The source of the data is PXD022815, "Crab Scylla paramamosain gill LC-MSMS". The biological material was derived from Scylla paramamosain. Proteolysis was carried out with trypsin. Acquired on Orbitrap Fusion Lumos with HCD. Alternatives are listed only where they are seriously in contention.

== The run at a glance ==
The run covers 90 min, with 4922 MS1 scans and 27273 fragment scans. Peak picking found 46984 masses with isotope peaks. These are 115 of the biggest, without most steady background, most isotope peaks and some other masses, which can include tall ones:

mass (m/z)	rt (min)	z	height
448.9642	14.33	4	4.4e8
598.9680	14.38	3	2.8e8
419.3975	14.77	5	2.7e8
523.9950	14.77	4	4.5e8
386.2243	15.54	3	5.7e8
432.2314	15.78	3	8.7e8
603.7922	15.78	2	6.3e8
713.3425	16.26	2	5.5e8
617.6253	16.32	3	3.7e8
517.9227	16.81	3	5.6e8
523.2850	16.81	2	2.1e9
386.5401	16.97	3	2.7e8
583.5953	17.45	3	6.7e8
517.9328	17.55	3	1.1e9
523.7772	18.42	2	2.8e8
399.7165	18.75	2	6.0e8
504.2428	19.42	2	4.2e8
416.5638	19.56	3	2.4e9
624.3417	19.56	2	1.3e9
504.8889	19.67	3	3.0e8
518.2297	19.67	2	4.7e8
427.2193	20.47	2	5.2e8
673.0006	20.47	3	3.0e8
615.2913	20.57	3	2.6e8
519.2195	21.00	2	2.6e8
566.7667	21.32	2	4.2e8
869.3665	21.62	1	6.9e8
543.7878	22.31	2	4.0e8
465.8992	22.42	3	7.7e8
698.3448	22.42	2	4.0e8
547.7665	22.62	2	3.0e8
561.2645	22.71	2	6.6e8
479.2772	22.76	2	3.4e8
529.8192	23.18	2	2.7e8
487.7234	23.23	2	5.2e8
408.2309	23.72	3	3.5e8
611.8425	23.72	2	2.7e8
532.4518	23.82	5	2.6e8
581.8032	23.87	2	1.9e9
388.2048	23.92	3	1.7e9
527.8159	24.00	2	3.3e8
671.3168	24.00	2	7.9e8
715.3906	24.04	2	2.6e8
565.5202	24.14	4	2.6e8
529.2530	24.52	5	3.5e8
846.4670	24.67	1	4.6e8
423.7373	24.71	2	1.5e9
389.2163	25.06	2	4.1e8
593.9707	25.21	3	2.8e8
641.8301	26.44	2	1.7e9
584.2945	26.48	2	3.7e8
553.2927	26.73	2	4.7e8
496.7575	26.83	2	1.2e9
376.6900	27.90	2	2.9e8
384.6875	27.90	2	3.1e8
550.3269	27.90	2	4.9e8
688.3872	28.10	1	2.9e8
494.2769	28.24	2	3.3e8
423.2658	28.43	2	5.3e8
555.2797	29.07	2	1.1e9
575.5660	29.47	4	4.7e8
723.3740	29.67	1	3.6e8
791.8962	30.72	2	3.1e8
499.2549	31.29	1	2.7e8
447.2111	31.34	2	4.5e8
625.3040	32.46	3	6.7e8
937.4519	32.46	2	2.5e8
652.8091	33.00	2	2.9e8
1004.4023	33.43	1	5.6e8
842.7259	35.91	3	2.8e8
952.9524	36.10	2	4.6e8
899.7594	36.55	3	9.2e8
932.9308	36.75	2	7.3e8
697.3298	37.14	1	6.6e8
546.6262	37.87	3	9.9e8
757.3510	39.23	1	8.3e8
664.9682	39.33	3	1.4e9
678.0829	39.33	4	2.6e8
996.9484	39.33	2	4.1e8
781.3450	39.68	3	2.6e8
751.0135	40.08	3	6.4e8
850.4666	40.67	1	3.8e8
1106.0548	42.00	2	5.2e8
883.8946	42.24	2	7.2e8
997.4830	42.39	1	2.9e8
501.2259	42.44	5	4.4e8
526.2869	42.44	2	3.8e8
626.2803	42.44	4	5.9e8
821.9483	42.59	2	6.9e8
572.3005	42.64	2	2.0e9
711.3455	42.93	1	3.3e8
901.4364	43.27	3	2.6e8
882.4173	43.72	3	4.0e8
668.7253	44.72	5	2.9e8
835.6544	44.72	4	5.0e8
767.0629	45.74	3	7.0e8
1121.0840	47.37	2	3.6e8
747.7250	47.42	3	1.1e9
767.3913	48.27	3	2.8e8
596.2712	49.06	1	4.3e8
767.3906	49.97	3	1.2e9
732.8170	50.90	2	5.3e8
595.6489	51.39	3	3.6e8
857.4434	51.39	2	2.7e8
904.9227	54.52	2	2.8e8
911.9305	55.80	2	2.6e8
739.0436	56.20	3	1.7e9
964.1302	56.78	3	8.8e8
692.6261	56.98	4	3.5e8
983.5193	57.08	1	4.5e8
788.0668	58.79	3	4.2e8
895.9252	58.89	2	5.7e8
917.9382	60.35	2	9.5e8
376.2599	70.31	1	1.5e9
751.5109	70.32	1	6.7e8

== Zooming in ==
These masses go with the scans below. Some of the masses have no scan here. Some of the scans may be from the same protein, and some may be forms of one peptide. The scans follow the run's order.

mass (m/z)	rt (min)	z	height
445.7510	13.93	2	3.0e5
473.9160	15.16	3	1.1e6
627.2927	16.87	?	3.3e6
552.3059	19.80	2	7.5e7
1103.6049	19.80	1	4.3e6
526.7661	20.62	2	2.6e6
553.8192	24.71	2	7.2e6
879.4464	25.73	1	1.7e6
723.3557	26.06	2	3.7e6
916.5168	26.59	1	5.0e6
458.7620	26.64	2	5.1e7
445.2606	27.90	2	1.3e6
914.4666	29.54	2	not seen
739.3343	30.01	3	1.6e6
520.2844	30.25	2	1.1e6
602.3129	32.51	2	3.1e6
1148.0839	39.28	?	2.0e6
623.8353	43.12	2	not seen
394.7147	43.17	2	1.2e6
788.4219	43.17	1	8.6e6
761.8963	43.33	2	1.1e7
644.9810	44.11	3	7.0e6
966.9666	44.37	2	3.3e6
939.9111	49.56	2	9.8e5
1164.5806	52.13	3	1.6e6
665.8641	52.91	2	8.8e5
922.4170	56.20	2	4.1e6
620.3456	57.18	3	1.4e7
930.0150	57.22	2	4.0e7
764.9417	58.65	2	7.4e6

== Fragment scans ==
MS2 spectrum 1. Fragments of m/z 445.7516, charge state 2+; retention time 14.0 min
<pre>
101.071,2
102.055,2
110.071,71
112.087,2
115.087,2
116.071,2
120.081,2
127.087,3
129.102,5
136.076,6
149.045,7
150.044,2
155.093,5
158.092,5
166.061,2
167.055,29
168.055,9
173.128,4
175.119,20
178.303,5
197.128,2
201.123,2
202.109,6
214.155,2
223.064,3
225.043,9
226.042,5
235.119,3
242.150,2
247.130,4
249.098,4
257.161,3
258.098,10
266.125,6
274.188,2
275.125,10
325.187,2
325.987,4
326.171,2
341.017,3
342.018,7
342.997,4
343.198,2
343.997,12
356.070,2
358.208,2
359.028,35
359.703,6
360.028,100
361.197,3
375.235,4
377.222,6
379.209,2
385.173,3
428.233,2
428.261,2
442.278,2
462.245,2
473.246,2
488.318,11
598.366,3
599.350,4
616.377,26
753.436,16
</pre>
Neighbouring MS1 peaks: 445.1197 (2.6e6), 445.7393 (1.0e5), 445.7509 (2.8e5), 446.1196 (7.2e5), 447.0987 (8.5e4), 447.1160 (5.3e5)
Identified fragments: 110.071 H immonium, 175.119 y1, 488.318 y4, 266.125 b2, 158.092 y1-NH3, 249.098 b2-NH3, 375.235 y3, 385.173 b3-H2O, 257.161 y2-NH3, 112.087 R-NH3 immonium, 358.208 y3-NH3, 274.188 y2, 101.071 a1
Candidate sequences:
  QHHLTVR: medium
  HQHLTVR: very low
  HHTQIVR: very low

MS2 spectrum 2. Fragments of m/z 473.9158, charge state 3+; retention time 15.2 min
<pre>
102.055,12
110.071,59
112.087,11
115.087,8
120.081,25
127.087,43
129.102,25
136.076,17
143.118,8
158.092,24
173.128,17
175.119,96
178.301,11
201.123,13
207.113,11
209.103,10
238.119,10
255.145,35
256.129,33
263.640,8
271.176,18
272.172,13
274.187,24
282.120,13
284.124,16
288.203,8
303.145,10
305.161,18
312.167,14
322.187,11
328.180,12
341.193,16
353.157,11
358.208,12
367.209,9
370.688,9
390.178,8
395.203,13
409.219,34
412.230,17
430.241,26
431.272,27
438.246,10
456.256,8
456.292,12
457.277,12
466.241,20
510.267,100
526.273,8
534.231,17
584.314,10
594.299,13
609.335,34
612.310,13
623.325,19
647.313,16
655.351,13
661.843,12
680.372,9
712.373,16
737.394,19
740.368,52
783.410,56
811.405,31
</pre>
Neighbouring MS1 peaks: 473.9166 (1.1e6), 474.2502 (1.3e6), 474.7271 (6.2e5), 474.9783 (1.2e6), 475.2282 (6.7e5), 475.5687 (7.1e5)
Identified fragments: 510.267 y4, 175.119 y1, 783.410 a9, 740.368 b8, 409.219 y3, 609.335 y5, 811.405 b9, 120.081 F immonium, 158.092 y1-NH3, 737.394 y7, 305.161 y2-NH3, 173.128 VT-CO internal, 712.373 a8, 341.193 b3, 594.299 b6-H2O, 201.123 VT internal, 612.310 b6, 661.843 y13++, 322.187 y2, 112.087 R-NH3 immonium, 438.246 b4, 584.314 a6, 370.688 b8++, 680.372 y6
Candidate sequences:
  PSRPSSAGAVTSFR: high

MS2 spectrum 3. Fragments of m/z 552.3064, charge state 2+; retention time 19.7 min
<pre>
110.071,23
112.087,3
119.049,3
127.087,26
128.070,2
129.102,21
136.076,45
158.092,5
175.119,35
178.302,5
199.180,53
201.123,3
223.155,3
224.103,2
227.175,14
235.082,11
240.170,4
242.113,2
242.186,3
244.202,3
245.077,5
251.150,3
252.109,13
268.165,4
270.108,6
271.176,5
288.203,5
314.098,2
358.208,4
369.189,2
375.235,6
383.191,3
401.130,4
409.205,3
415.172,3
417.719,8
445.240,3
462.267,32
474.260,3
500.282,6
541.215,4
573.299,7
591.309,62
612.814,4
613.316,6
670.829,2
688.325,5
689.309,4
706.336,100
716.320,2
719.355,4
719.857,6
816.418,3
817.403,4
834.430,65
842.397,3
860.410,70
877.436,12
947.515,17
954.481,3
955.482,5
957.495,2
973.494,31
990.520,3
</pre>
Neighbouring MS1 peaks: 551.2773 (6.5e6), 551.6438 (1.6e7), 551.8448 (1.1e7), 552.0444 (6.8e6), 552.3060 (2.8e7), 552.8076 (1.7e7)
Identified fragments: 706.336 y6, 834.430 y7, 591.309 y5, 175.119 y1, 462.267 y4, 129.102 a1, 947.515 y8, 417.719 y7++, 573.299 y5-H2O, 375.235 y3, 688.325 y6-H2O, 271.176 y2-NH3, 245.077 DE internal, 158.092 y1-NH3, 288.203 y2, 817.403 y7-NH3, 358.208 y3-NH3, 689.309 y6-NH3, 474.260 y8++, 409.205 y7-NH3++, 201.123 SL internal, 445.240 y4-NH3, 112.087 R-NH3 immonium, 242.186 a2
Candidate sequences:
  (carb)-ILKDESSLR: fairly high

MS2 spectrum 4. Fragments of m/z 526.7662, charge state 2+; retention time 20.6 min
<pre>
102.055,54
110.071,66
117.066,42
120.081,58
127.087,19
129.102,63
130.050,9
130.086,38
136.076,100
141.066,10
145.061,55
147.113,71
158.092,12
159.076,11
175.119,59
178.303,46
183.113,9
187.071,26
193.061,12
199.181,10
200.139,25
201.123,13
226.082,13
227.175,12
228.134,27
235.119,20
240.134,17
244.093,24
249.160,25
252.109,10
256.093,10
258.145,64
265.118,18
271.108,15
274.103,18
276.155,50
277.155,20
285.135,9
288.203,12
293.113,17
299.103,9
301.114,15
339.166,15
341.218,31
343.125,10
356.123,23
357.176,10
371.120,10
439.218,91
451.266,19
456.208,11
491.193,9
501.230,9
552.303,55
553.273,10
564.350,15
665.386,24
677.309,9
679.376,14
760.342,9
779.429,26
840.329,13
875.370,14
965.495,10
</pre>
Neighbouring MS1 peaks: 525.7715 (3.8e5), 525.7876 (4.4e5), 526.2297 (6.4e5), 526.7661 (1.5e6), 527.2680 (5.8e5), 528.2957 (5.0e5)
Identified fragments: 136.076 Y immonium, 439.218 y3, 147.113 y1, 258.145 y2-H2O, 129.102 y1-H2O, 145.061 b2, 552.303 y4, 102.055 E immonium, 276.155 y2, 117.066 a2, 130.086 y1-NH3, 341.218 NLL internal, 228.134 NL internal, 187.071 GE internal, 779.429 y6, 200.139 NL-CO internal, 249.160 LY-CO internal, 665.386 y5, 244.093 EN internal, 277.155 LY internal, 265.118 YE-CO internal, 274.103 b3, 293.113 YE internal, 301.114 GEN internal, 339.166 ENL-H2O internal, 226.082 EN-H2O internal, 227.175 LL internal, 159.076 GE-CO internal, 371.120 b4-NH3, 256.093 b3-H2O, 357.176 ENL internal, 965.495 y8, 199.181 LL-CO internal, 501.230 b5
Candidate sequences:
  SGENLLYEK: high

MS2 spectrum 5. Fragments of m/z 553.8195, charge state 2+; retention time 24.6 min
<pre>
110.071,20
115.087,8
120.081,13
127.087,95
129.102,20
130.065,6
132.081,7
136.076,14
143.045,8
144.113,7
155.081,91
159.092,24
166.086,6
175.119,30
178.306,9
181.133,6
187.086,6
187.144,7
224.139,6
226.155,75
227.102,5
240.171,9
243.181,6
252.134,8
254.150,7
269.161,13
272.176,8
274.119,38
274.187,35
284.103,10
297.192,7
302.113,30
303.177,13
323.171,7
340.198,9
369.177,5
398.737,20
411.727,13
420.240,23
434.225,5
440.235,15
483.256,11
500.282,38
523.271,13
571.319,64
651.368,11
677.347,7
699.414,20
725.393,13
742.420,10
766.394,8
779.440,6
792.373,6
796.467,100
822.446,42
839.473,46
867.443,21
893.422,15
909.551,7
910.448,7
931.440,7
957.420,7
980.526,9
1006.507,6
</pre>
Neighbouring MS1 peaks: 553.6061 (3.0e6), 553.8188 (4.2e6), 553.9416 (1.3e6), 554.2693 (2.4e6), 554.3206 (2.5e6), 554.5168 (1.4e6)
Identified fragments: 127.087 a2, 155.081 b2, 571.319 y5, 839.473 y7, 822.446 y7-NH3, 500.282 y4, 274.187 y2, 175.119 y1, 420.240 y7++, 725.393 y6-NH3, 411.727 y7-NH3++, 269.161 PK(carb) internal, 483.256 y4-NH3, 742.420 y6, 340.198 PK(carb)A internal, 240.171 a3, 227.102 PE internal
Candidate sequences:
  GPIPK(carb)APEVR: fairly high

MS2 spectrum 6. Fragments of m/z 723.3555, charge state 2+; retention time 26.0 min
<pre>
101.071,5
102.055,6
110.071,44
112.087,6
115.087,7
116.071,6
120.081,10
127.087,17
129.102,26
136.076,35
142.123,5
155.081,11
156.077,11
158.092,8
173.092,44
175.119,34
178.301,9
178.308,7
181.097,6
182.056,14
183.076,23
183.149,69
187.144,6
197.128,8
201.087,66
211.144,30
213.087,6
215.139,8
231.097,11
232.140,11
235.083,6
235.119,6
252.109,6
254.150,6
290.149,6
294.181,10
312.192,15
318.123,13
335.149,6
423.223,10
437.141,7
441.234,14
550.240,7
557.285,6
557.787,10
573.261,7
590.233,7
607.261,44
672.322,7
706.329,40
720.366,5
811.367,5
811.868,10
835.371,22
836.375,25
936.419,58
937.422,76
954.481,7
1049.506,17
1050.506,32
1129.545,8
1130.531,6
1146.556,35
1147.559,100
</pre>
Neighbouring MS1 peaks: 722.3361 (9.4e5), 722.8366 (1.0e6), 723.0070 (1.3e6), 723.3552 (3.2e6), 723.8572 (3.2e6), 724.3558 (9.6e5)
Identified fragments: 201.087 b2, 936.419 y8, 607.261 y5, 173.092 a2, 706.329 y6, 1146.556 y10, 175.119 y1, 183.076 b2-H2O, 835.371 y7, 1049.506 y9, 312.192 PLT internal, 441.234 PLTE internal, 318.123 y2-NH3, 294.181 PLT-H2O internal, 158.092 y1-NH3, 590.233 y5-NH3, 550.240 y4, 102.055 a1, 335.149 y2, 112.087 R-NH3 immonium, 101.071 Q immonium
Candidate sequences:
  EAVPLTEVGSQC(cam)R: high

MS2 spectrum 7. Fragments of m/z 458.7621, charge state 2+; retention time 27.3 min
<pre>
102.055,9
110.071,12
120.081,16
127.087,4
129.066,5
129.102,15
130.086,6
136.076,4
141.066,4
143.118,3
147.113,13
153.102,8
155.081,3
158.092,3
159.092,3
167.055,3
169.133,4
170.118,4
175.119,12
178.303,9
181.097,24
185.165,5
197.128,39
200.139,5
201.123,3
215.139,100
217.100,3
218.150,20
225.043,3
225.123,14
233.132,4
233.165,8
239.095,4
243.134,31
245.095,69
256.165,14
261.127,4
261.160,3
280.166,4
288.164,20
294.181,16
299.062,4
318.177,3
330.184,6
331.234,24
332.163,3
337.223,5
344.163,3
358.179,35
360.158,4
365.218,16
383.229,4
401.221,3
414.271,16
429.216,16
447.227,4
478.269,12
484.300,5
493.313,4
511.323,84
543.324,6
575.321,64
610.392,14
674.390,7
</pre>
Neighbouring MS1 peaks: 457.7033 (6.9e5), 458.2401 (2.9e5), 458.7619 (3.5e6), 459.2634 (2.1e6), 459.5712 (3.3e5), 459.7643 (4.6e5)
Identified fragments: 215.139 a2, 511.323 y5-CH4SO, 575.321 y5, 358.179 PM(ox)I internal, 243.134 b2, 331.234 y3, 288.164 y5++, 218.150 y2, 414.271 y4-CH4SO, 429.216 PM(ox)IA internal, 129.102 y1-H2O, 610.392 y6-CH4SO, 225.123 b2-H2O, 256.165 y5-CH4SO++, 147.113 y1, 478.269 y4, 102.055 a1, 674.390 y6, 130.086 y1-NH3, 200.139 y2-H2O, 201.123 y2-NH3, 332.163 M(ox)IA internal, 344.163 VPM(ox) internal
Candidate sequences:
  ELVPM(ox)IAK: high

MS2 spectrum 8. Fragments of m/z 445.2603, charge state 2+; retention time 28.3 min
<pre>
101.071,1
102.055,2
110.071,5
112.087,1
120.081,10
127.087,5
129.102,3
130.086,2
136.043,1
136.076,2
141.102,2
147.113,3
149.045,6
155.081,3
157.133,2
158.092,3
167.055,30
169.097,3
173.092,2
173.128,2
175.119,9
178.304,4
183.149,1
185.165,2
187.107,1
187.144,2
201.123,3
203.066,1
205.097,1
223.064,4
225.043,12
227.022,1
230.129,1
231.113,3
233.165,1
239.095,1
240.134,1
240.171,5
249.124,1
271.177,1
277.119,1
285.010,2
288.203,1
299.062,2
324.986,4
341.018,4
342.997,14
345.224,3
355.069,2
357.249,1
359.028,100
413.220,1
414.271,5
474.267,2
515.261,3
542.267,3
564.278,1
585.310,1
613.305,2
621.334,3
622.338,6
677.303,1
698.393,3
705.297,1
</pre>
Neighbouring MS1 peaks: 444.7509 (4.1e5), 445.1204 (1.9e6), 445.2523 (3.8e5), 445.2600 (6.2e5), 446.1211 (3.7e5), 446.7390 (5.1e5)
Identified fragments: 120.081 F immonium, 414.271 y4, 515.261 b5-H2O, 129.102 y1-H2O, 147.113 y1, 130.086 y1-NH3, 613.305 b6-NH3, 357.249 y3, 101.071 a1
Candidate sequences:
  QFTVGPLK: low

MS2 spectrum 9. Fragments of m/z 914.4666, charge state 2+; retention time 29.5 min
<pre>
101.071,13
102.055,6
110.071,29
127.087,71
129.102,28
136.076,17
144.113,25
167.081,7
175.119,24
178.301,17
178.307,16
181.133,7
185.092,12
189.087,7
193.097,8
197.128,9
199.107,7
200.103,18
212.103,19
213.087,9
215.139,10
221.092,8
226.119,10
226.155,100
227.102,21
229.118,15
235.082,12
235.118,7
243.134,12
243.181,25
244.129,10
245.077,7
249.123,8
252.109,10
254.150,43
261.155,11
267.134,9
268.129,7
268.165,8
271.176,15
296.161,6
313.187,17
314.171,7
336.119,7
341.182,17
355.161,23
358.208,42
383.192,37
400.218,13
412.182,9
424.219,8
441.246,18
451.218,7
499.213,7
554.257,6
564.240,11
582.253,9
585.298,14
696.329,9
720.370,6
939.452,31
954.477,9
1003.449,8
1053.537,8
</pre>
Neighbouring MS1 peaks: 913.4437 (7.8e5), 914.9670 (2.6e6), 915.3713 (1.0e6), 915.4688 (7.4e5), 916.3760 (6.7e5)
Identified fragments: 254.150 b2-NH3, 358.208 y3, 383.192 b3-NH3, 939.452 y9-CH4SO, 129.102 y1-H2O, 144.113 a1, 243.181 a2, 355.161 PEQ internal, 441.246 y4-CH4SO, 313.187 LAQ internal, 341.182 y3-NH3, 271.176 b2, 585.298 y6-CH4SO, 101.071 Q immonium, 400.218 b3, 261.155 y2, 244.129 y2-NH3, 412.182 PEQG internal, 1003.449 y9, 314.171 ELA internal, 499.213 PEQGS internal, 102.055 E immonium, 296.161 ELA-H2O internal
Candidate sequences:
  K(carb)VELAQLPEQGSM(ox)PNK: very low

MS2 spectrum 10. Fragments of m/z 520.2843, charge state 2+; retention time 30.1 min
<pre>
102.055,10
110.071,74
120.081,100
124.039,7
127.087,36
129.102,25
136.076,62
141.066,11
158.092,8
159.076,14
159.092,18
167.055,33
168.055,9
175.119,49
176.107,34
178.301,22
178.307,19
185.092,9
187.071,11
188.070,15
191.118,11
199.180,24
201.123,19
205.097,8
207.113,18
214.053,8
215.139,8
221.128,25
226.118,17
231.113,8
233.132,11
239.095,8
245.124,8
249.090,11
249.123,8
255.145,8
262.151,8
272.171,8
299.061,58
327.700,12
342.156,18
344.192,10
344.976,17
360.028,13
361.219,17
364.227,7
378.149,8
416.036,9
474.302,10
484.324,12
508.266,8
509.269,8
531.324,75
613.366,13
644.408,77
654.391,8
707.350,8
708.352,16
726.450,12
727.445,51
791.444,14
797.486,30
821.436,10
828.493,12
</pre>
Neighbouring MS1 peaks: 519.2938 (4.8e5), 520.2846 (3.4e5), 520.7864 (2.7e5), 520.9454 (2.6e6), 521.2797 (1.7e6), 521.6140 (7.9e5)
Identified fragments: 120.081 F immonium, 644.408 y6, 531.324 y5, 727.445 y7-CH4SO, 175.119 y1, 221.128 a2, 361.219 y3, 791.444 y7, 828.493 y8-CH4SO, 474.302 y4, 344.192 y3-NH3, 378.149 b3-H2O, 231.113 b2-H2O, 158.092 y1-NH3, 262.151 y2, 249.123 b2, 245.124 y2-NH3
Candidate sequences:
  FTM(ox)LGIVSR: high

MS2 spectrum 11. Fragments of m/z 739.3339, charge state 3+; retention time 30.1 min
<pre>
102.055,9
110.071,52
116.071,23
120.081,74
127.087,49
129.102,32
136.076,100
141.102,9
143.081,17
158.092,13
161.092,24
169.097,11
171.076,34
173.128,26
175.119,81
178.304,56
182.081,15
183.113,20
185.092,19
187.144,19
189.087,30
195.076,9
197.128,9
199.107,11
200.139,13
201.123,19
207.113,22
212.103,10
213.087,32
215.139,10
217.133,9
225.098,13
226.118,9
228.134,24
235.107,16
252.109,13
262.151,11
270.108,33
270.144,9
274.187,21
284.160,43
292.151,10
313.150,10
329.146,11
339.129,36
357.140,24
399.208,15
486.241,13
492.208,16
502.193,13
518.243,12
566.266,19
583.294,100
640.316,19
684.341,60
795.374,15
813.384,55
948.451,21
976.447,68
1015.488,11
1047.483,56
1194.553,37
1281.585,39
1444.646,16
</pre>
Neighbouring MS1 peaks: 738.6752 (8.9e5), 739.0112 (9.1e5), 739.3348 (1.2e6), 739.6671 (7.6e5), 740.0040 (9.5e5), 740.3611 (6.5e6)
Identified fragments: 136.076 Y immonium, 583.294 y5, 175.119 y1, 120.081 F immonium, 976.447 y8, 684.341 y6, 1047.483 y9, 813.384 y7, 110.071 H immonium, 284.160 b3-H2O, 1281.585 y11, 1194.553 y10, 171.076 b2-H2O, 270.108 PDG internal, 213.087 PD internal, 189.087 b2, 357.140 PDGS internal, 228.134 LN internal, 161.092 a2, 207.113 SF-CO internal, 566.266 y5-NH3, 187.144 TL-CO internal, 185.092 PS internal, 1444.646 y12, 235.107 SF internal, 399.208 y3, 795.374 y7-H2O, 158.092 y1-NH3, 225.098 SH internal, 200.139 LN-CO internal, 486.241 y4, 199.107 TP internal, 262.151 y2, 292.151 y5++, 212.103 NP internal, 215.139 TL internal, 102.055 E immonium, 197.128 TL-H2O internal
Candidate sequences:
  STLNPDGSYSFAYETPSHSR: high

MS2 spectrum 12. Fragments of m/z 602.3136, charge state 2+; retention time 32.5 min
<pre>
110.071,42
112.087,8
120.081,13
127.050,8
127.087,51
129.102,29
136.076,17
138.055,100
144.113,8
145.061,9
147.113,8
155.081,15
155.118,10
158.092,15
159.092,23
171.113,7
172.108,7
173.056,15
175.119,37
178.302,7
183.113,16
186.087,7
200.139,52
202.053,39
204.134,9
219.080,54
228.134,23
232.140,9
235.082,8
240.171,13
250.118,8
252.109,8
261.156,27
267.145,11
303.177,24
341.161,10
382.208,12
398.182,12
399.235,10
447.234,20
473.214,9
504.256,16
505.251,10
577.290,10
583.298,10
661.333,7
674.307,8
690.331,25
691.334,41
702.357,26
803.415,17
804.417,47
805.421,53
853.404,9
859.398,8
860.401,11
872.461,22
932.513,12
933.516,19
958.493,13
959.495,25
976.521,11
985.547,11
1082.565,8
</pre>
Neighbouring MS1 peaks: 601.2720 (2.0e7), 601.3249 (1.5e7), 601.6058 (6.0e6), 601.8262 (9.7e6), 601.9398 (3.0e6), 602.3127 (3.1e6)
Identified fragments: 219.080 b2, 129.102 y1-H2O, 261.156 y3, 702.357 y7, 159.092 W immonium, 872.461 y9, 447.234 y4, 504.256 y5, 155.081 b2-CH4SO, 985.547 y10, 204.134 y2, 147.113 y1
Candidate sequences:
  AM(ox)IGITPGWGGK: high

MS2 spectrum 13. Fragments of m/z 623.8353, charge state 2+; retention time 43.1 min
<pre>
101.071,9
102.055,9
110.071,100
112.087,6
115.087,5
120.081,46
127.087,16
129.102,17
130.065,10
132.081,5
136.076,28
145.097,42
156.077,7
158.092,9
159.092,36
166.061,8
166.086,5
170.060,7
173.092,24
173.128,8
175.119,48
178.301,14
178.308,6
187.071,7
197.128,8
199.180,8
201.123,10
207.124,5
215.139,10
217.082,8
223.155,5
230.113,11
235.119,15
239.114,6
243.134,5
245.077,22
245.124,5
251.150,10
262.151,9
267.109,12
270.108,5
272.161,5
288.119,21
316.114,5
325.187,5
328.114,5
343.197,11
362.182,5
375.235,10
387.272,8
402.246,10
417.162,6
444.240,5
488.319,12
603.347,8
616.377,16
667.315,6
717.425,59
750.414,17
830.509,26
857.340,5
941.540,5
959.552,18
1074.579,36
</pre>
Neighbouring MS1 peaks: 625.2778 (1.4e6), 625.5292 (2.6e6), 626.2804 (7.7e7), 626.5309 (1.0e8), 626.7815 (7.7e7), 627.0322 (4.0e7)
Identified fragments: 717.425 y6, 175.119 y1, 145.097 a2, 1074.579 y9, 830.509 y7, 173.092 b2, 288.119 b3, 959.552 y8, 616.377 y5, 488.319 y4, 343.197 ITQ internal, 375.235 y3, 158.092 y1-NH3, 262.151 y2, 102.055 E immonium, 101.071 Q immonium, 417.162 b4, 112.087 R-NH3 immonium, 325.187 ITQ-H2O internal, 245.124 y2-NH3, 941.540 y8-H2O, 316.114 ADE internal, 270.108 b3-H2O
Candidate sequences:
  TADEITQILSR: high

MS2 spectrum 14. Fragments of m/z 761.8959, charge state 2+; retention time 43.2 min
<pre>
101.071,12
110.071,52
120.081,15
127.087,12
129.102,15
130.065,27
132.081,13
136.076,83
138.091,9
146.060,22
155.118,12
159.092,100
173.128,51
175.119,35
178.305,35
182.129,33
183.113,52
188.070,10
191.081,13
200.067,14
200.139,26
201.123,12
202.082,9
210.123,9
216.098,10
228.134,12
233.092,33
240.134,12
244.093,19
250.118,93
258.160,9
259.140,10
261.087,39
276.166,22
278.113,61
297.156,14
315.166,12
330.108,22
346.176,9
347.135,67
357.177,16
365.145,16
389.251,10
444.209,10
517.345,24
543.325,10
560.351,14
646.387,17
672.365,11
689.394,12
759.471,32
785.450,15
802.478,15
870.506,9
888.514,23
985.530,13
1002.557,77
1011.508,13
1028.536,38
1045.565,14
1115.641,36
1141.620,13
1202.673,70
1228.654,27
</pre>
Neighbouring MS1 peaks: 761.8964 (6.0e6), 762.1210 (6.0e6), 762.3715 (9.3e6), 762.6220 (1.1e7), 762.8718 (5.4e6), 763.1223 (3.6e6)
Identified fragments: 250.118 a2, 136.076 Y immonium, 347.135 b3-H2O, 278.113 b2, 261.087 b2-NH3, 1028.536 y8-NH3, 175.119 y1, 1228.654 y10-NH3, 276.166 y2, 357.177 INE internal, 365.145 b3, 785.450 y6-NH3, 802.478 y6, 1045.565 y8, 560.351 y4, 297.156 SIN-H2O internal, 1141.620 y9-NH3, 689.394 y5, 315.166 SIN internal, 672.365 y5-NH3, 389.251 y3, 543.325 y4-NH3, 259.140 y2-NH3, 444.209 SINE internal
Candidate sequences:
  NYSINELEK(carb)ITR: very low

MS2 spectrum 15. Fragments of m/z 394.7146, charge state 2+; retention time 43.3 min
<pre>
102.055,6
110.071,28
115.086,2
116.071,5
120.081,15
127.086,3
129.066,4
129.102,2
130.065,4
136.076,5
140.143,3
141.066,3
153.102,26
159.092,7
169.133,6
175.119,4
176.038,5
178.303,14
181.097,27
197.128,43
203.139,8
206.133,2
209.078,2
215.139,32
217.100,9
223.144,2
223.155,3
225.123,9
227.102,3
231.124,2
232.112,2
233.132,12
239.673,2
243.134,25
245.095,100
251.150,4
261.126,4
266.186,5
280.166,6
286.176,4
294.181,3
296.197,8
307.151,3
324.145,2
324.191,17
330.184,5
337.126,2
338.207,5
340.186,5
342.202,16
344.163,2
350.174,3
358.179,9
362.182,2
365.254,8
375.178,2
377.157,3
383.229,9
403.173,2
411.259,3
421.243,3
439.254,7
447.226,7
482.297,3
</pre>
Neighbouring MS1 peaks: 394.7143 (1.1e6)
Relative to scan 7, the neutral mass is about 128.09 Da lighter. Shared peaks include scan 7's b2. Moved by the same mass: that scan's y3 to 203.139 (y2 here), y4 to 350.174 (y3 here), y5 to 447.226 (y4 here).
Identified fragments: 215.139 a2, 243.134 b2, 324.191 b3-H2O, 342.202 b3, 358.179 PM(ox)I internal, 225.123 b2-H2O, 383.229 y4-CH4SO, 203.139 y2, 447.226 y4, 439.254 b4, 102.055 a1, 286.176 y3-CH4SO, 411.259 a4, 421.243 b4-H2O, 482.297 y5-CH4SO, 350.174 y3, 344.163 VPM(ox) internal
Candidate sequences:
  ELVPM(ox)IA: fairly high

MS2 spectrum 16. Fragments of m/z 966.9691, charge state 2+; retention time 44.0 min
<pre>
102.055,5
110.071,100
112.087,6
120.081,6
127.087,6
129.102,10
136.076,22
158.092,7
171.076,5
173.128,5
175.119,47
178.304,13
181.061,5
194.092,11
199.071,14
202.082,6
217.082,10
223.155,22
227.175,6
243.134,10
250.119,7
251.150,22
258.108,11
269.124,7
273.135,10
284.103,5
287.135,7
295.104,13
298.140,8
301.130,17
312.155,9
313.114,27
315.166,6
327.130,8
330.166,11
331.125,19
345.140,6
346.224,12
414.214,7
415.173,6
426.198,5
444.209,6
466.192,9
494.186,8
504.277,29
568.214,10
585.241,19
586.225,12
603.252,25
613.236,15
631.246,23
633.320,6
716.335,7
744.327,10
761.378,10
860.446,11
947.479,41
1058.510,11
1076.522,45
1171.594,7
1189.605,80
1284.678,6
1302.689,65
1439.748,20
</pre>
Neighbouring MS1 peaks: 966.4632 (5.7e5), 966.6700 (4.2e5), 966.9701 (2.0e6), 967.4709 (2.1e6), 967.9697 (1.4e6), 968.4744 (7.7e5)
Identified fragments: 110.071 H immonium, 1189.605 y10, 1302.689 y11, 175.119 y1, 1076.522 y9, 947.479 y8, 504.277 y4, 313.114 b3-H2O, 603.252 a5, 631.246 b5, 223.155 HL-CO internal, 251.150 HL internal, 136.076 Y immonium, 1439.748 y12, 331.125 b3, 301.130 YH internal, 613.236 b5-H2O, 199.071 b2-H2O, 860.446 y7, 1058.510 y9-H2O, 258.108 QE internal, 330.166 LES internal, 744.327 b6, 217.082 b2, 761.378 y6, 273.135 YH-CO internal, 243.134 LE internal, 466.192 a4, 312.155 LES-H2O internal, 494.186 b4, 327.130 QES-H2O internal, 1171.594 y10-H2O, 158.092 y1-NH3, 287.135 y2-NH3, 414.214 YHL internal, 716.335 a6, 415.173 NYH internal, 633.320 y5, 202.082 SN internal, 1284.678 y11-H2O, 315.166 SVQ internal, 112.087 R-NH3 immonium, 345.140 QES internal, 227.175 LL internal, 444.209 ESVQ internal, 102.055 a1
Candidate sequences:
  ESNYHLLESVQESLER: high

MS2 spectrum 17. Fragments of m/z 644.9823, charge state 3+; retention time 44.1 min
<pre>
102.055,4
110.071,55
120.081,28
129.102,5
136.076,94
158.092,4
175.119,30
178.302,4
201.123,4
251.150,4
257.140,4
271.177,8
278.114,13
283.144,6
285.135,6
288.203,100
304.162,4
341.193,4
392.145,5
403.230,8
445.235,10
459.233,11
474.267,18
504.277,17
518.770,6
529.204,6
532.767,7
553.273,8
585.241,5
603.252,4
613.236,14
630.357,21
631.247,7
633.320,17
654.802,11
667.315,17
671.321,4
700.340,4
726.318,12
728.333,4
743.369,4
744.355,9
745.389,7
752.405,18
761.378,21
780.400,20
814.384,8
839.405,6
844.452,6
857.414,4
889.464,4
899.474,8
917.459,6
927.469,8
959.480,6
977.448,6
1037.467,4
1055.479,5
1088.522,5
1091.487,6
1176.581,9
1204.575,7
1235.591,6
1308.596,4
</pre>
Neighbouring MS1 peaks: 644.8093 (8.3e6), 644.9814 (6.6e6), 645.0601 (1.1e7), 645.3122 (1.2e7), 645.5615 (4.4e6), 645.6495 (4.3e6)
The same neutral mass as scan 16, at another charge and at about the same time. The peaks in common include that scan's b5, y1, y4, y5 and y6.
Identified fragments: 136.076 Y immonium, 110.071 H immonium, 175.119 y1, 761.378 y6, 633.320 y5, 504.277 y4, 613.236 b5-H2O, 726.318 b6-H2O, 744.355 y6-NH3, 631.247 b5, 839.405 b7-H2O, 1055.479 b9-H2O, 743.369 y6-H2O, 857.414 b7, 603.252 a5, 304.162 y2, 158.092 y1-NH3, 102.055 a1
Candidate sequences:
  ESNYHLLESVQESLER: fairly high

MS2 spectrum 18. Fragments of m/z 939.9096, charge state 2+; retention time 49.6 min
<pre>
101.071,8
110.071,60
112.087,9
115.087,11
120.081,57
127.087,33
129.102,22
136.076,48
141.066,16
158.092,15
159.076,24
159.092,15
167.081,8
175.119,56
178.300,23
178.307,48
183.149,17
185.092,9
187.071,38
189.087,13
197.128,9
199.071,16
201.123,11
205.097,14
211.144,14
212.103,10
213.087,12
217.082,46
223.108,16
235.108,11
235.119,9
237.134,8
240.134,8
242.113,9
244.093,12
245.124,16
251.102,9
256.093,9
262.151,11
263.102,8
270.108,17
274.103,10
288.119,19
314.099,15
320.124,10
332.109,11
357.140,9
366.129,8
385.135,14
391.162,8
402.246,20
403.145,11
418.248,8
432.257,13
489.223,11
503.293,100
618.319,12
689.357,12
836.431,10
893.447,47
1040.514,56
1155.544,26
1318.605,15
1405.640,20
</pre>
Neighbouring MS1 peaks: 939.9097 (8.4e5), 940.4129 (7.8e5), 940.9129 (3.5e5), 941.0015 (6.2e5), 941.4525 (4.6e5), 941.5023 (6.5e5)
Identified fragments: 503.293 y5, 120.081 F immonium, 1040.514 y10, 175.119 y1, 136.076 Y immonium, 893.447 y9, 217.082 DT internal, 187.071 b2, 1155.544 y11, 159.076 a2, 1405.640 y13, 288.119 b3, 270.108 b3-H2O, 223.108 SY-CO internal, 199.071 DT-H2O internal, 245.124 y2-NH3, 158.092 y1-NH3, 1318.605 y12, 314.099 DTD-H2O internal, 385.135 b4-H2O, 205.097 FG internal, 189.087 DT-CO internal, 432.257 y4, 689.357 y7, 618.319 y6, 244.093 DAG internal, 332.109 DTD internal, 201.123 LS internal, 235.108 DF-CO internal, 403.145 b4, 262.151 y2, 274.103 DAS internal, 836.431 y8, 320.124 DFG internal, 251.102 SY internal, 256.093 DAS-H2O internal, 112.087 R-NH3 immonium, 391.162 GFAD internal, 366.129 SYD internal, 263.102 DF internal
Candidate sequences:
  ADTDASYDFGFADAGLSR: high

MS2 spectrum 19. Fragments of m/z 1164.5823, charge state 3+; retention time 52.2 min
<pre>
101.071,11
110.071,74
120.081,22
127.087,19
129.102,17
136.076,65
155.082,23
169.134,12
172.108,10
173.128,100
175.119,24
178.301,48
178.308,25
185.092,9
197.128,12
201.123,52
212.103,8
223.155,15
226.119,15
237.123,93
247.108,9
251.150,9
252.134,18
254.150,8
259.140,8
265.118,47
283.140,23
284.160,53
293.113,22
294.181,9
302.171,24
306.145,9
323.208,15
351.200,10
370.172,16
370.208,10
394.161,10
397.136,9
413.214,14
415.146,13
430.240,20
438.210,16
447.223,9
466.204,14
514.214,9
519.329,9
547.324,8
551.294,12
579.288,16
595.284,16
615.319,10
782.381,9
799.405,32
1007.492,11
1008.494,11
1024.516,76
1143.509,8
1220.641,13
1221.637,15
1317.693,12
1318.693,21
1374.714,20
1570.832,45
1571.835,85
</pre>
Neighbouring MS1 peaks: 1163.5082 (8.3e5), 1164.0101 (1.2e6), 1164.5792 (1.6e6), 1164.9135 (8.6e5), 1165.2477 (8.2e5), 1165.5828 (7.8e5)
Identified fragments: 173.128 a2, 237.123 TY-CO internal, 1571.835 y17 M+1, 1024.516 y11, 110.071 H immonium, 136.076 Y immonium, 284.160 b3-H2O, 201.123 b2, 265.118 TY internal, 1570.832 y17, 799.405 y8, 302.171 b3, 175.119 y1, 155.082 GP internal, 283.140 GQP internal, 120.081 F immonium, 293.113 YE internal, 1318.693 y14 M+1, 430.240 y4, 1374.714 y15, 127.087 GP-CO internal, 252.134 GPP internal, 370.172 PSGQ internal, 223.155 HI-CO internal, 226.119 QP internal, 1221.637 y13 M+1, 413.214 y4-NH3, 1220.641 y13, 169.134 PV-CO internal, 1317.693 y14, 197.128 PV internal, 1008.494 y11-NH3 M+1, 1007.492 y11-NH3, 101.071 Q immonium, 394.161 TYE internal, 351.200 PVGP internal, 615.319 y6, 447.223 b4-H2O, 306.145 TGF internal, 251.150 HI internal, 247.108 TY-H2O internal, 782.381 y8-NH3, 294.181 PPV internal, 185.092 PS internal, 254.150 PVG internal, 547.324 PVGPPV internal
Candidate sequences:
  SITYEAGSDTGFIAEGAHIPVGPPVPGAPSGQPTGR selected as M+1: fairly high

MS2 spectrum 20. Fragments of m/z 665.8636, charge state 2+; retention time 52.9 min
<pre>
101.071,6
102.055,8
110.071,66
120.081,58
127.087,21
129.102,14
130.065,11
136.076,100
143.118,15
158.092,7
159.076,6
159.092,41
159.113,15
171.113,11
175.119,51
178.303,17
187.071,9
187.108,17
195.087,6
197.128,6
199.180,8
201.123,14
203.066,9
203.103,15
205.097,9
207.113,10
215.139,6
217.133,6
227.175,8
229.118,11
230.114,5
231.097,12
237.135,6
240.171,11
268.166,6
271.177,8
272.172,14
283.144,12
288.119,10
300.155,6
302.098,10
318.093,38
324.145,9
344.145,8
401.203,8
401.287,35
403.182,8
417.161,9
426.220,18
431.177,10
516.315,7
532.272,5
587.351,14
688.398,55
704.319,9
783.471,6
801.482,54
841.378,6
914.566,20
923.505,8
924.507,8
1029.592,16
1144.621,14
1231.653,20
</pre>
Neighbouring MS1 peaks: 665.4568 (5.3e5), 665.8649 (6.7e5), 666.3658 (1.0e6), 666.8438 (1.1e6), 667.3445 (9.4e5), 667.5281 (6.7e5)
Identified fragments: 688.398 y6, 801.482 y7, 175.119 y1, 318.093 SDD internal, 401.287 y3, 914.566 y8, 1231.653 y11, 187.108 b2, 1029.592 y9, 159.113 a2, 1144.621 y10, 587.351 y5, 431.177 SDDL internal, 288.119 TAD internal, 417.161 b4, 401.203 LTAD internal, 271.177 y2-NH3, 344.145 DDL internal, 516.315 y4, 158.092 y1-NH3, 783.471 y7-H2O, 300.155 ADL internal
Candidate sequences:
  VSDDLLTADLLR: high

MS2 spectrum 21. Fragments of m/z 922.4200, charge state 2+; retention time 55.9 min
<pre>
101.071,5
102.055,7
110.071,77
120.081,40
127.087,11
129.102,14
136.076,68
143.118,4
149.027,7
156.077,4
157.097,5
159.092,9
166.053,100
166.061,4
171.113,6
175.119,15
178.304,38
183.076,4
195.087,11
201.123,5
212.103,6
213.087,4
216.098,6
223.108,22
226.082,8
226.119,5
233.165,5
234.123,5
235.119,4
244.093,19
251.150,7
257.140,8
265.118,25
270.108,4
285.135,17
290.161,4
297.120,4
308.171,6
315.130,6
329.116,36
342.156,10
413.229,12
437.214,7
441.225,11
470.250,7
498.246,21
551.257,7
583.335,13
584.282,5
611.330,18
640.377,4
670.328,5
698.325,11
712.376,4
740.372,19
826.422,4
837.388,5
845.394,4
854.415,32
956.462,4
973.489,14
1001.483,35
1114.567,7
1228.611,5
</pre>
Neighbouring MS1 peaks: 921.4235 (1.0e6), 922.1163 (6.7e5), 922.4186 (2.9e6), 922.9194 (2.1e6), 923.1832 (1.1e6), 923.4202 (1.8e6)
Identified fragments: 166.053 y1, 110.071 H immonium, 136.076 Y immonium, 120.081 F immonium, 329.116 y2, 1001.483 b9, 854.415 b8, 265.118 y2-CH4SO, 498.246 b5, 244.093 EN internal, 740.372 b7, 611.330 b6, 285.135 FH internal, 973.489 a9, 129.102 a2, 583.335 a6, 413.229 a4, 195.087 HG internal, 441.225 b4, 342.156 FHG internal, 257.140 FH-CO internal, 226.082 EN-H2O internal, 437.214 HGLE internal, 102.055 E immonium, 1114.567 b10, 470.250 a5, 308.171 HGL internal, 171.113 GL internal, 315.130 NEA internal, 216.098 EN-CO internal, 1228.611 b11, 670.328 b12-H2O++, 837.388 b8-NH3, 157.097 b2, 826.422 a8, 712.376 a7, 297.120 NEA-H2O internal, 143.118 GL-CO internal
Candidate sequences:
  GVFHGLENFINEASYM(ox): high

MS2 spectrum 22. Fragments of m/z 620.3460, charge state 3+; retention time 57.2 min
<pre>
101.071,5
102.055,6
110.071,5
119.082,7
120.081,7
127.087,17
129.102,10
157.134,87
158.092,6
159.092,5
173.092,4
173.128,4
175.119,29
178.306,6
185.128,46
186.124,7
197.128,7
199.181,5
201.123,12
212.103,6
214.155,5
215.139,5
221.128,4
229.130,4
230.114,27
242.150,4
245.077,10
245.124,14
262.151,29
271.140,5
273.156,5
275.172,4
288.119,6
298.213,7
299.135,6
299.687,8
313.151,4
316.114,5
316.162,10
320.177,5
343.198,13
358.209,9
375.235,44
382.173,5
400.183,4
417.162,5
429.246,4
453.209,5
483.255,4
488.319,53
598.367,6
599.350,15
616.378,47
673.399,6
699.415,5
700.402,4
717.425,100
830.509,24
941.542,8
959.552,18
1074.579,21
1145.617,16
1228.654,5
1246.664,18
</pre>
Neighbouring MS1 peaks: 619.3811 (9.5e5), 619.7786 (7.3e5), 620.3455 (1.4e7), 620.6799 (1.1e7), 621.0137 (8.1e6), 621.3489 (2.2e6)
Against scan 13, this peptide measures about 612.36 Da heavier. Shared peaks include scan 13's y2, y3, y4, y5, y6, y7, y8 and y9.
Identified fragments: 717.425 y6, 157.134 a2, 488.319 y4, 616.378 y5, 185.128 b2, 375.235 y3, 262.151 y2, 175.119 y1, 230.114 TQ internal, 830.509 y7, 1074.579 y9, 1246.664 y11, 959.552 y8, 1145.617 y10, 599.350 y5-NH3, 245.124 y2-NH3, 343.198 ITQ internal, 201.123 LS internal, 245.077 DE internal, 316.162 SGK(carb) internal, 358.209 y3-NH3, 941.542 y8-H2O, 299.687 y5-H2O++, 197.128 IT-H2O internal, 298.213 b3, 288.119 TAD internal, 212.103 TQ-H2O internal, 158.092 y1-NH3, 598.367 y5-H2O, 102.055 E immonium, 417.162 TADE internal, 273.156 K(carb)T internal, 1228.654 y11-H2O, 699.415 y6-H2O, 101.071 Q immonium, 214.155 QI-CO internal, 215.139 IT internal, 316.114 ADE internal, 173.128 LS-CO internal, 242.150 QI internal, 229.130 GK(carb) internal, 173.092 TA internal, 700.402 y6-NH3, 429.246 LSGK(carb) internal
Candidate sequences:
  AILSGK(carb)TADEITQILSR: fairly high

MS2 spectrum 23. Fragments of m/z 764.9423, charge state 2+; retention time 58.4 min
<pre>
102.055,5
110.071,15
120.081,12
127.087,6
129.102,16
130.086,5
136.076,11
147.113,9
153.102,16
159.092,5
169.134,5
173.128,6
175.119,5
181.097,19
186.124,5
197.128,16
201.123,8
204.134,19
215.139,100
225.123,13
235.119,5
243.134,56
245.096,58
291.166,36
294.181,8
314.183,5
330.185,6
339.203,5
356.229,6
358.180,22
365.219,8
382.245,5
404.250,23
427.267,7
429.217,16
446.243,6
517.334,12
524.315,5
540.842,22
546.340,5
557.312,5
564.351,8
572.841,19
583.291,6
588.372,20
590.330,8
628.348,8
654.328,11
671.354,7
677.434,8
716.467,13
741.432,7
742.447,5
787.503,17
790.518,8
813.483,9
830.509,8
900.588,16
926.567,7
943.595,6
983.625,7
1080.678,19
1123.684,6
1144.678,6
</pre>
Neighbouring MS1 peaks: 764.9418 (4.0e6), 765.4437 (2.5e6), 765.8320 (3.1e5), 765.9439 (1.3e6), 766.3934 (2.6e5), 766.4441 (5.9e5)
Identified fragments: no ion series assigned
Candidate sequences: unidentified

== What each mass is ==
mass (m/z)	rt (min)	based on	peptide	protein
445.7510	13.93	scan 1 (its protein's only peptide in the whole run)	QHHLTVR (uncertain)	UBX domain-containing protein (A0AAW0SZX0), if the peptide is right (rests on one peptide)
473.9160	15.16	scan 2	PSRPSSAGAVTSFR	Uncharacterized protein (A0AAW0SKX3)
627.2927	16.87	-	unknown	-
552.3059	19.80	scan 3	(carb)-ILKDESSLR	Uncharacterized protein (D2DT04)
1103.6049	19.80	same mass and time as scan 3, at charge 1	(carb)-ILKDESSLR	Uncharacterized protein (D2DT04)
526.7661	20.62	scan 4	SGENLLYEK	GDH
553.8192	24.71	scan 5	GPIPK(carb)APEVR	Filamin-A (A0AAW0TTV3)
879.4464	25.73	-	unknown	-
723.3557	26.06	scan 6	EAVPLTEVGSQC(cam)R	Filamin-A (A0AAW0TTV3)
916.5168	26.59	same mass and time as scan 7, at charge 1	ELVPM(ox)IAK	Uncharacterized protein (D2DT04)
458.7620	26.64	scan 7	ELVPM(ox)IAK	Uncharacterized protein (D2DT04)
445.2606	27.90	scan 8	QFTVGPLK (only a guess)	Filamin-A (A0AAW0TTV3), if the peptide is right
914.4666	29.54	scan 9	K(carb)VELAQLPEQGSM(ox)PNK (only a guess)	Filamin-A (A0AAW0TTV3), if the peptide is right
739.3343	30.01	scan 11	STLNPDGSYSFAYETPSHSR	Uncharacterized protein (A0AAW0SKX3)
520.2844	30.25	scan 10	FTM(ox)LGIVSR	Peptidase S1 domain-containing protein (A0AAW0TF66)
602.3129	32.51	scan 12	AM(ox)IGITPGWGGK	GDH
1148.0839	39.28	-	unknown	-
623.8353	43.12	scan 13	TADEITQILSR	Uncharacterized protein (D2DT04)
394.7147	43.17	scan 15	ELVPM(ox)IA	Uncharacterized protein (D2DT04)
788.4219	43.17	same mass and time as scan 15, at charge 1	ELVPM(ox)IA	Uncharacterized protein (D2DT04)
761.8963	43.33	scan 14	NYSINELEK(carb)ITR (only a guess)	GDH, if the peptide is right
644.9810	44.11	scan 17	ESNYHLLESVQESLER	GDH
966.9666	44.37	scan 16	ESNYHLLESVQESLER	GDH
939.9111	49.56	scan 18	ADTDASYDFGFADAGLSR	Uncharacterized protein (A0AAW0SKX3)
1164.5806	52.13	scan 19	SITYEAGSDTGFIAEGAHIPVGPPVPGAPSGQPTGR selected as M+1	Uncharacterized protein (A0AAW0SKX3)
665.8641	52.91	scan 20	VSDDLLTADLLR	TOM1-like protein 2 (A0AAW0TAU5)
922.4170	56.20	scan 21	GVFHGLENFINEASYM(ox)	GDH
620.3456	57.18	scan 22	AILSGK(carb)TADEITQILSR	Uncharacterized protein (D2DT04)
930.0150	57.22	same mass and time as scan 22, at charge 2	AILSGK(carb)TADEITQILSR	Uncharacterized protein (D2DT04)
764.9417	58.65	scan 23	unknown	-

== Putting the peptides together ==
- Scans 2, 11, 18 and 19: 4 peptides of Uncharacterized protein (O3P69_008633, A0AAW0SKX3). These scans cover residues 131-148, 453-472, 498-533 and 615-628 of its 711 residues.
- Scans 3, 7, 13, 15 and 22: 5 peptides of Uncharacterized protein (D2DT04). These scans cover residues 64-97 of its 108 residues.
- Scans 4, 12, 16, 17 and 21: 4 peptides of glutamate dehydrogenase [NAD(P)(+)] (GDH, A0A0B5CZE6). These scans cover residues 269-296, 362-370 and 456-471 of its 553 residues. Scan 14 may belong here too.
- Scans 5 and 6: 2 peptides of Filamin-A (O3P69_013002, A0AAW0TTV3). These scans cover residues 132-141 and 768-780 of its 1265 residues. Scans 8 and 9 may belong here too.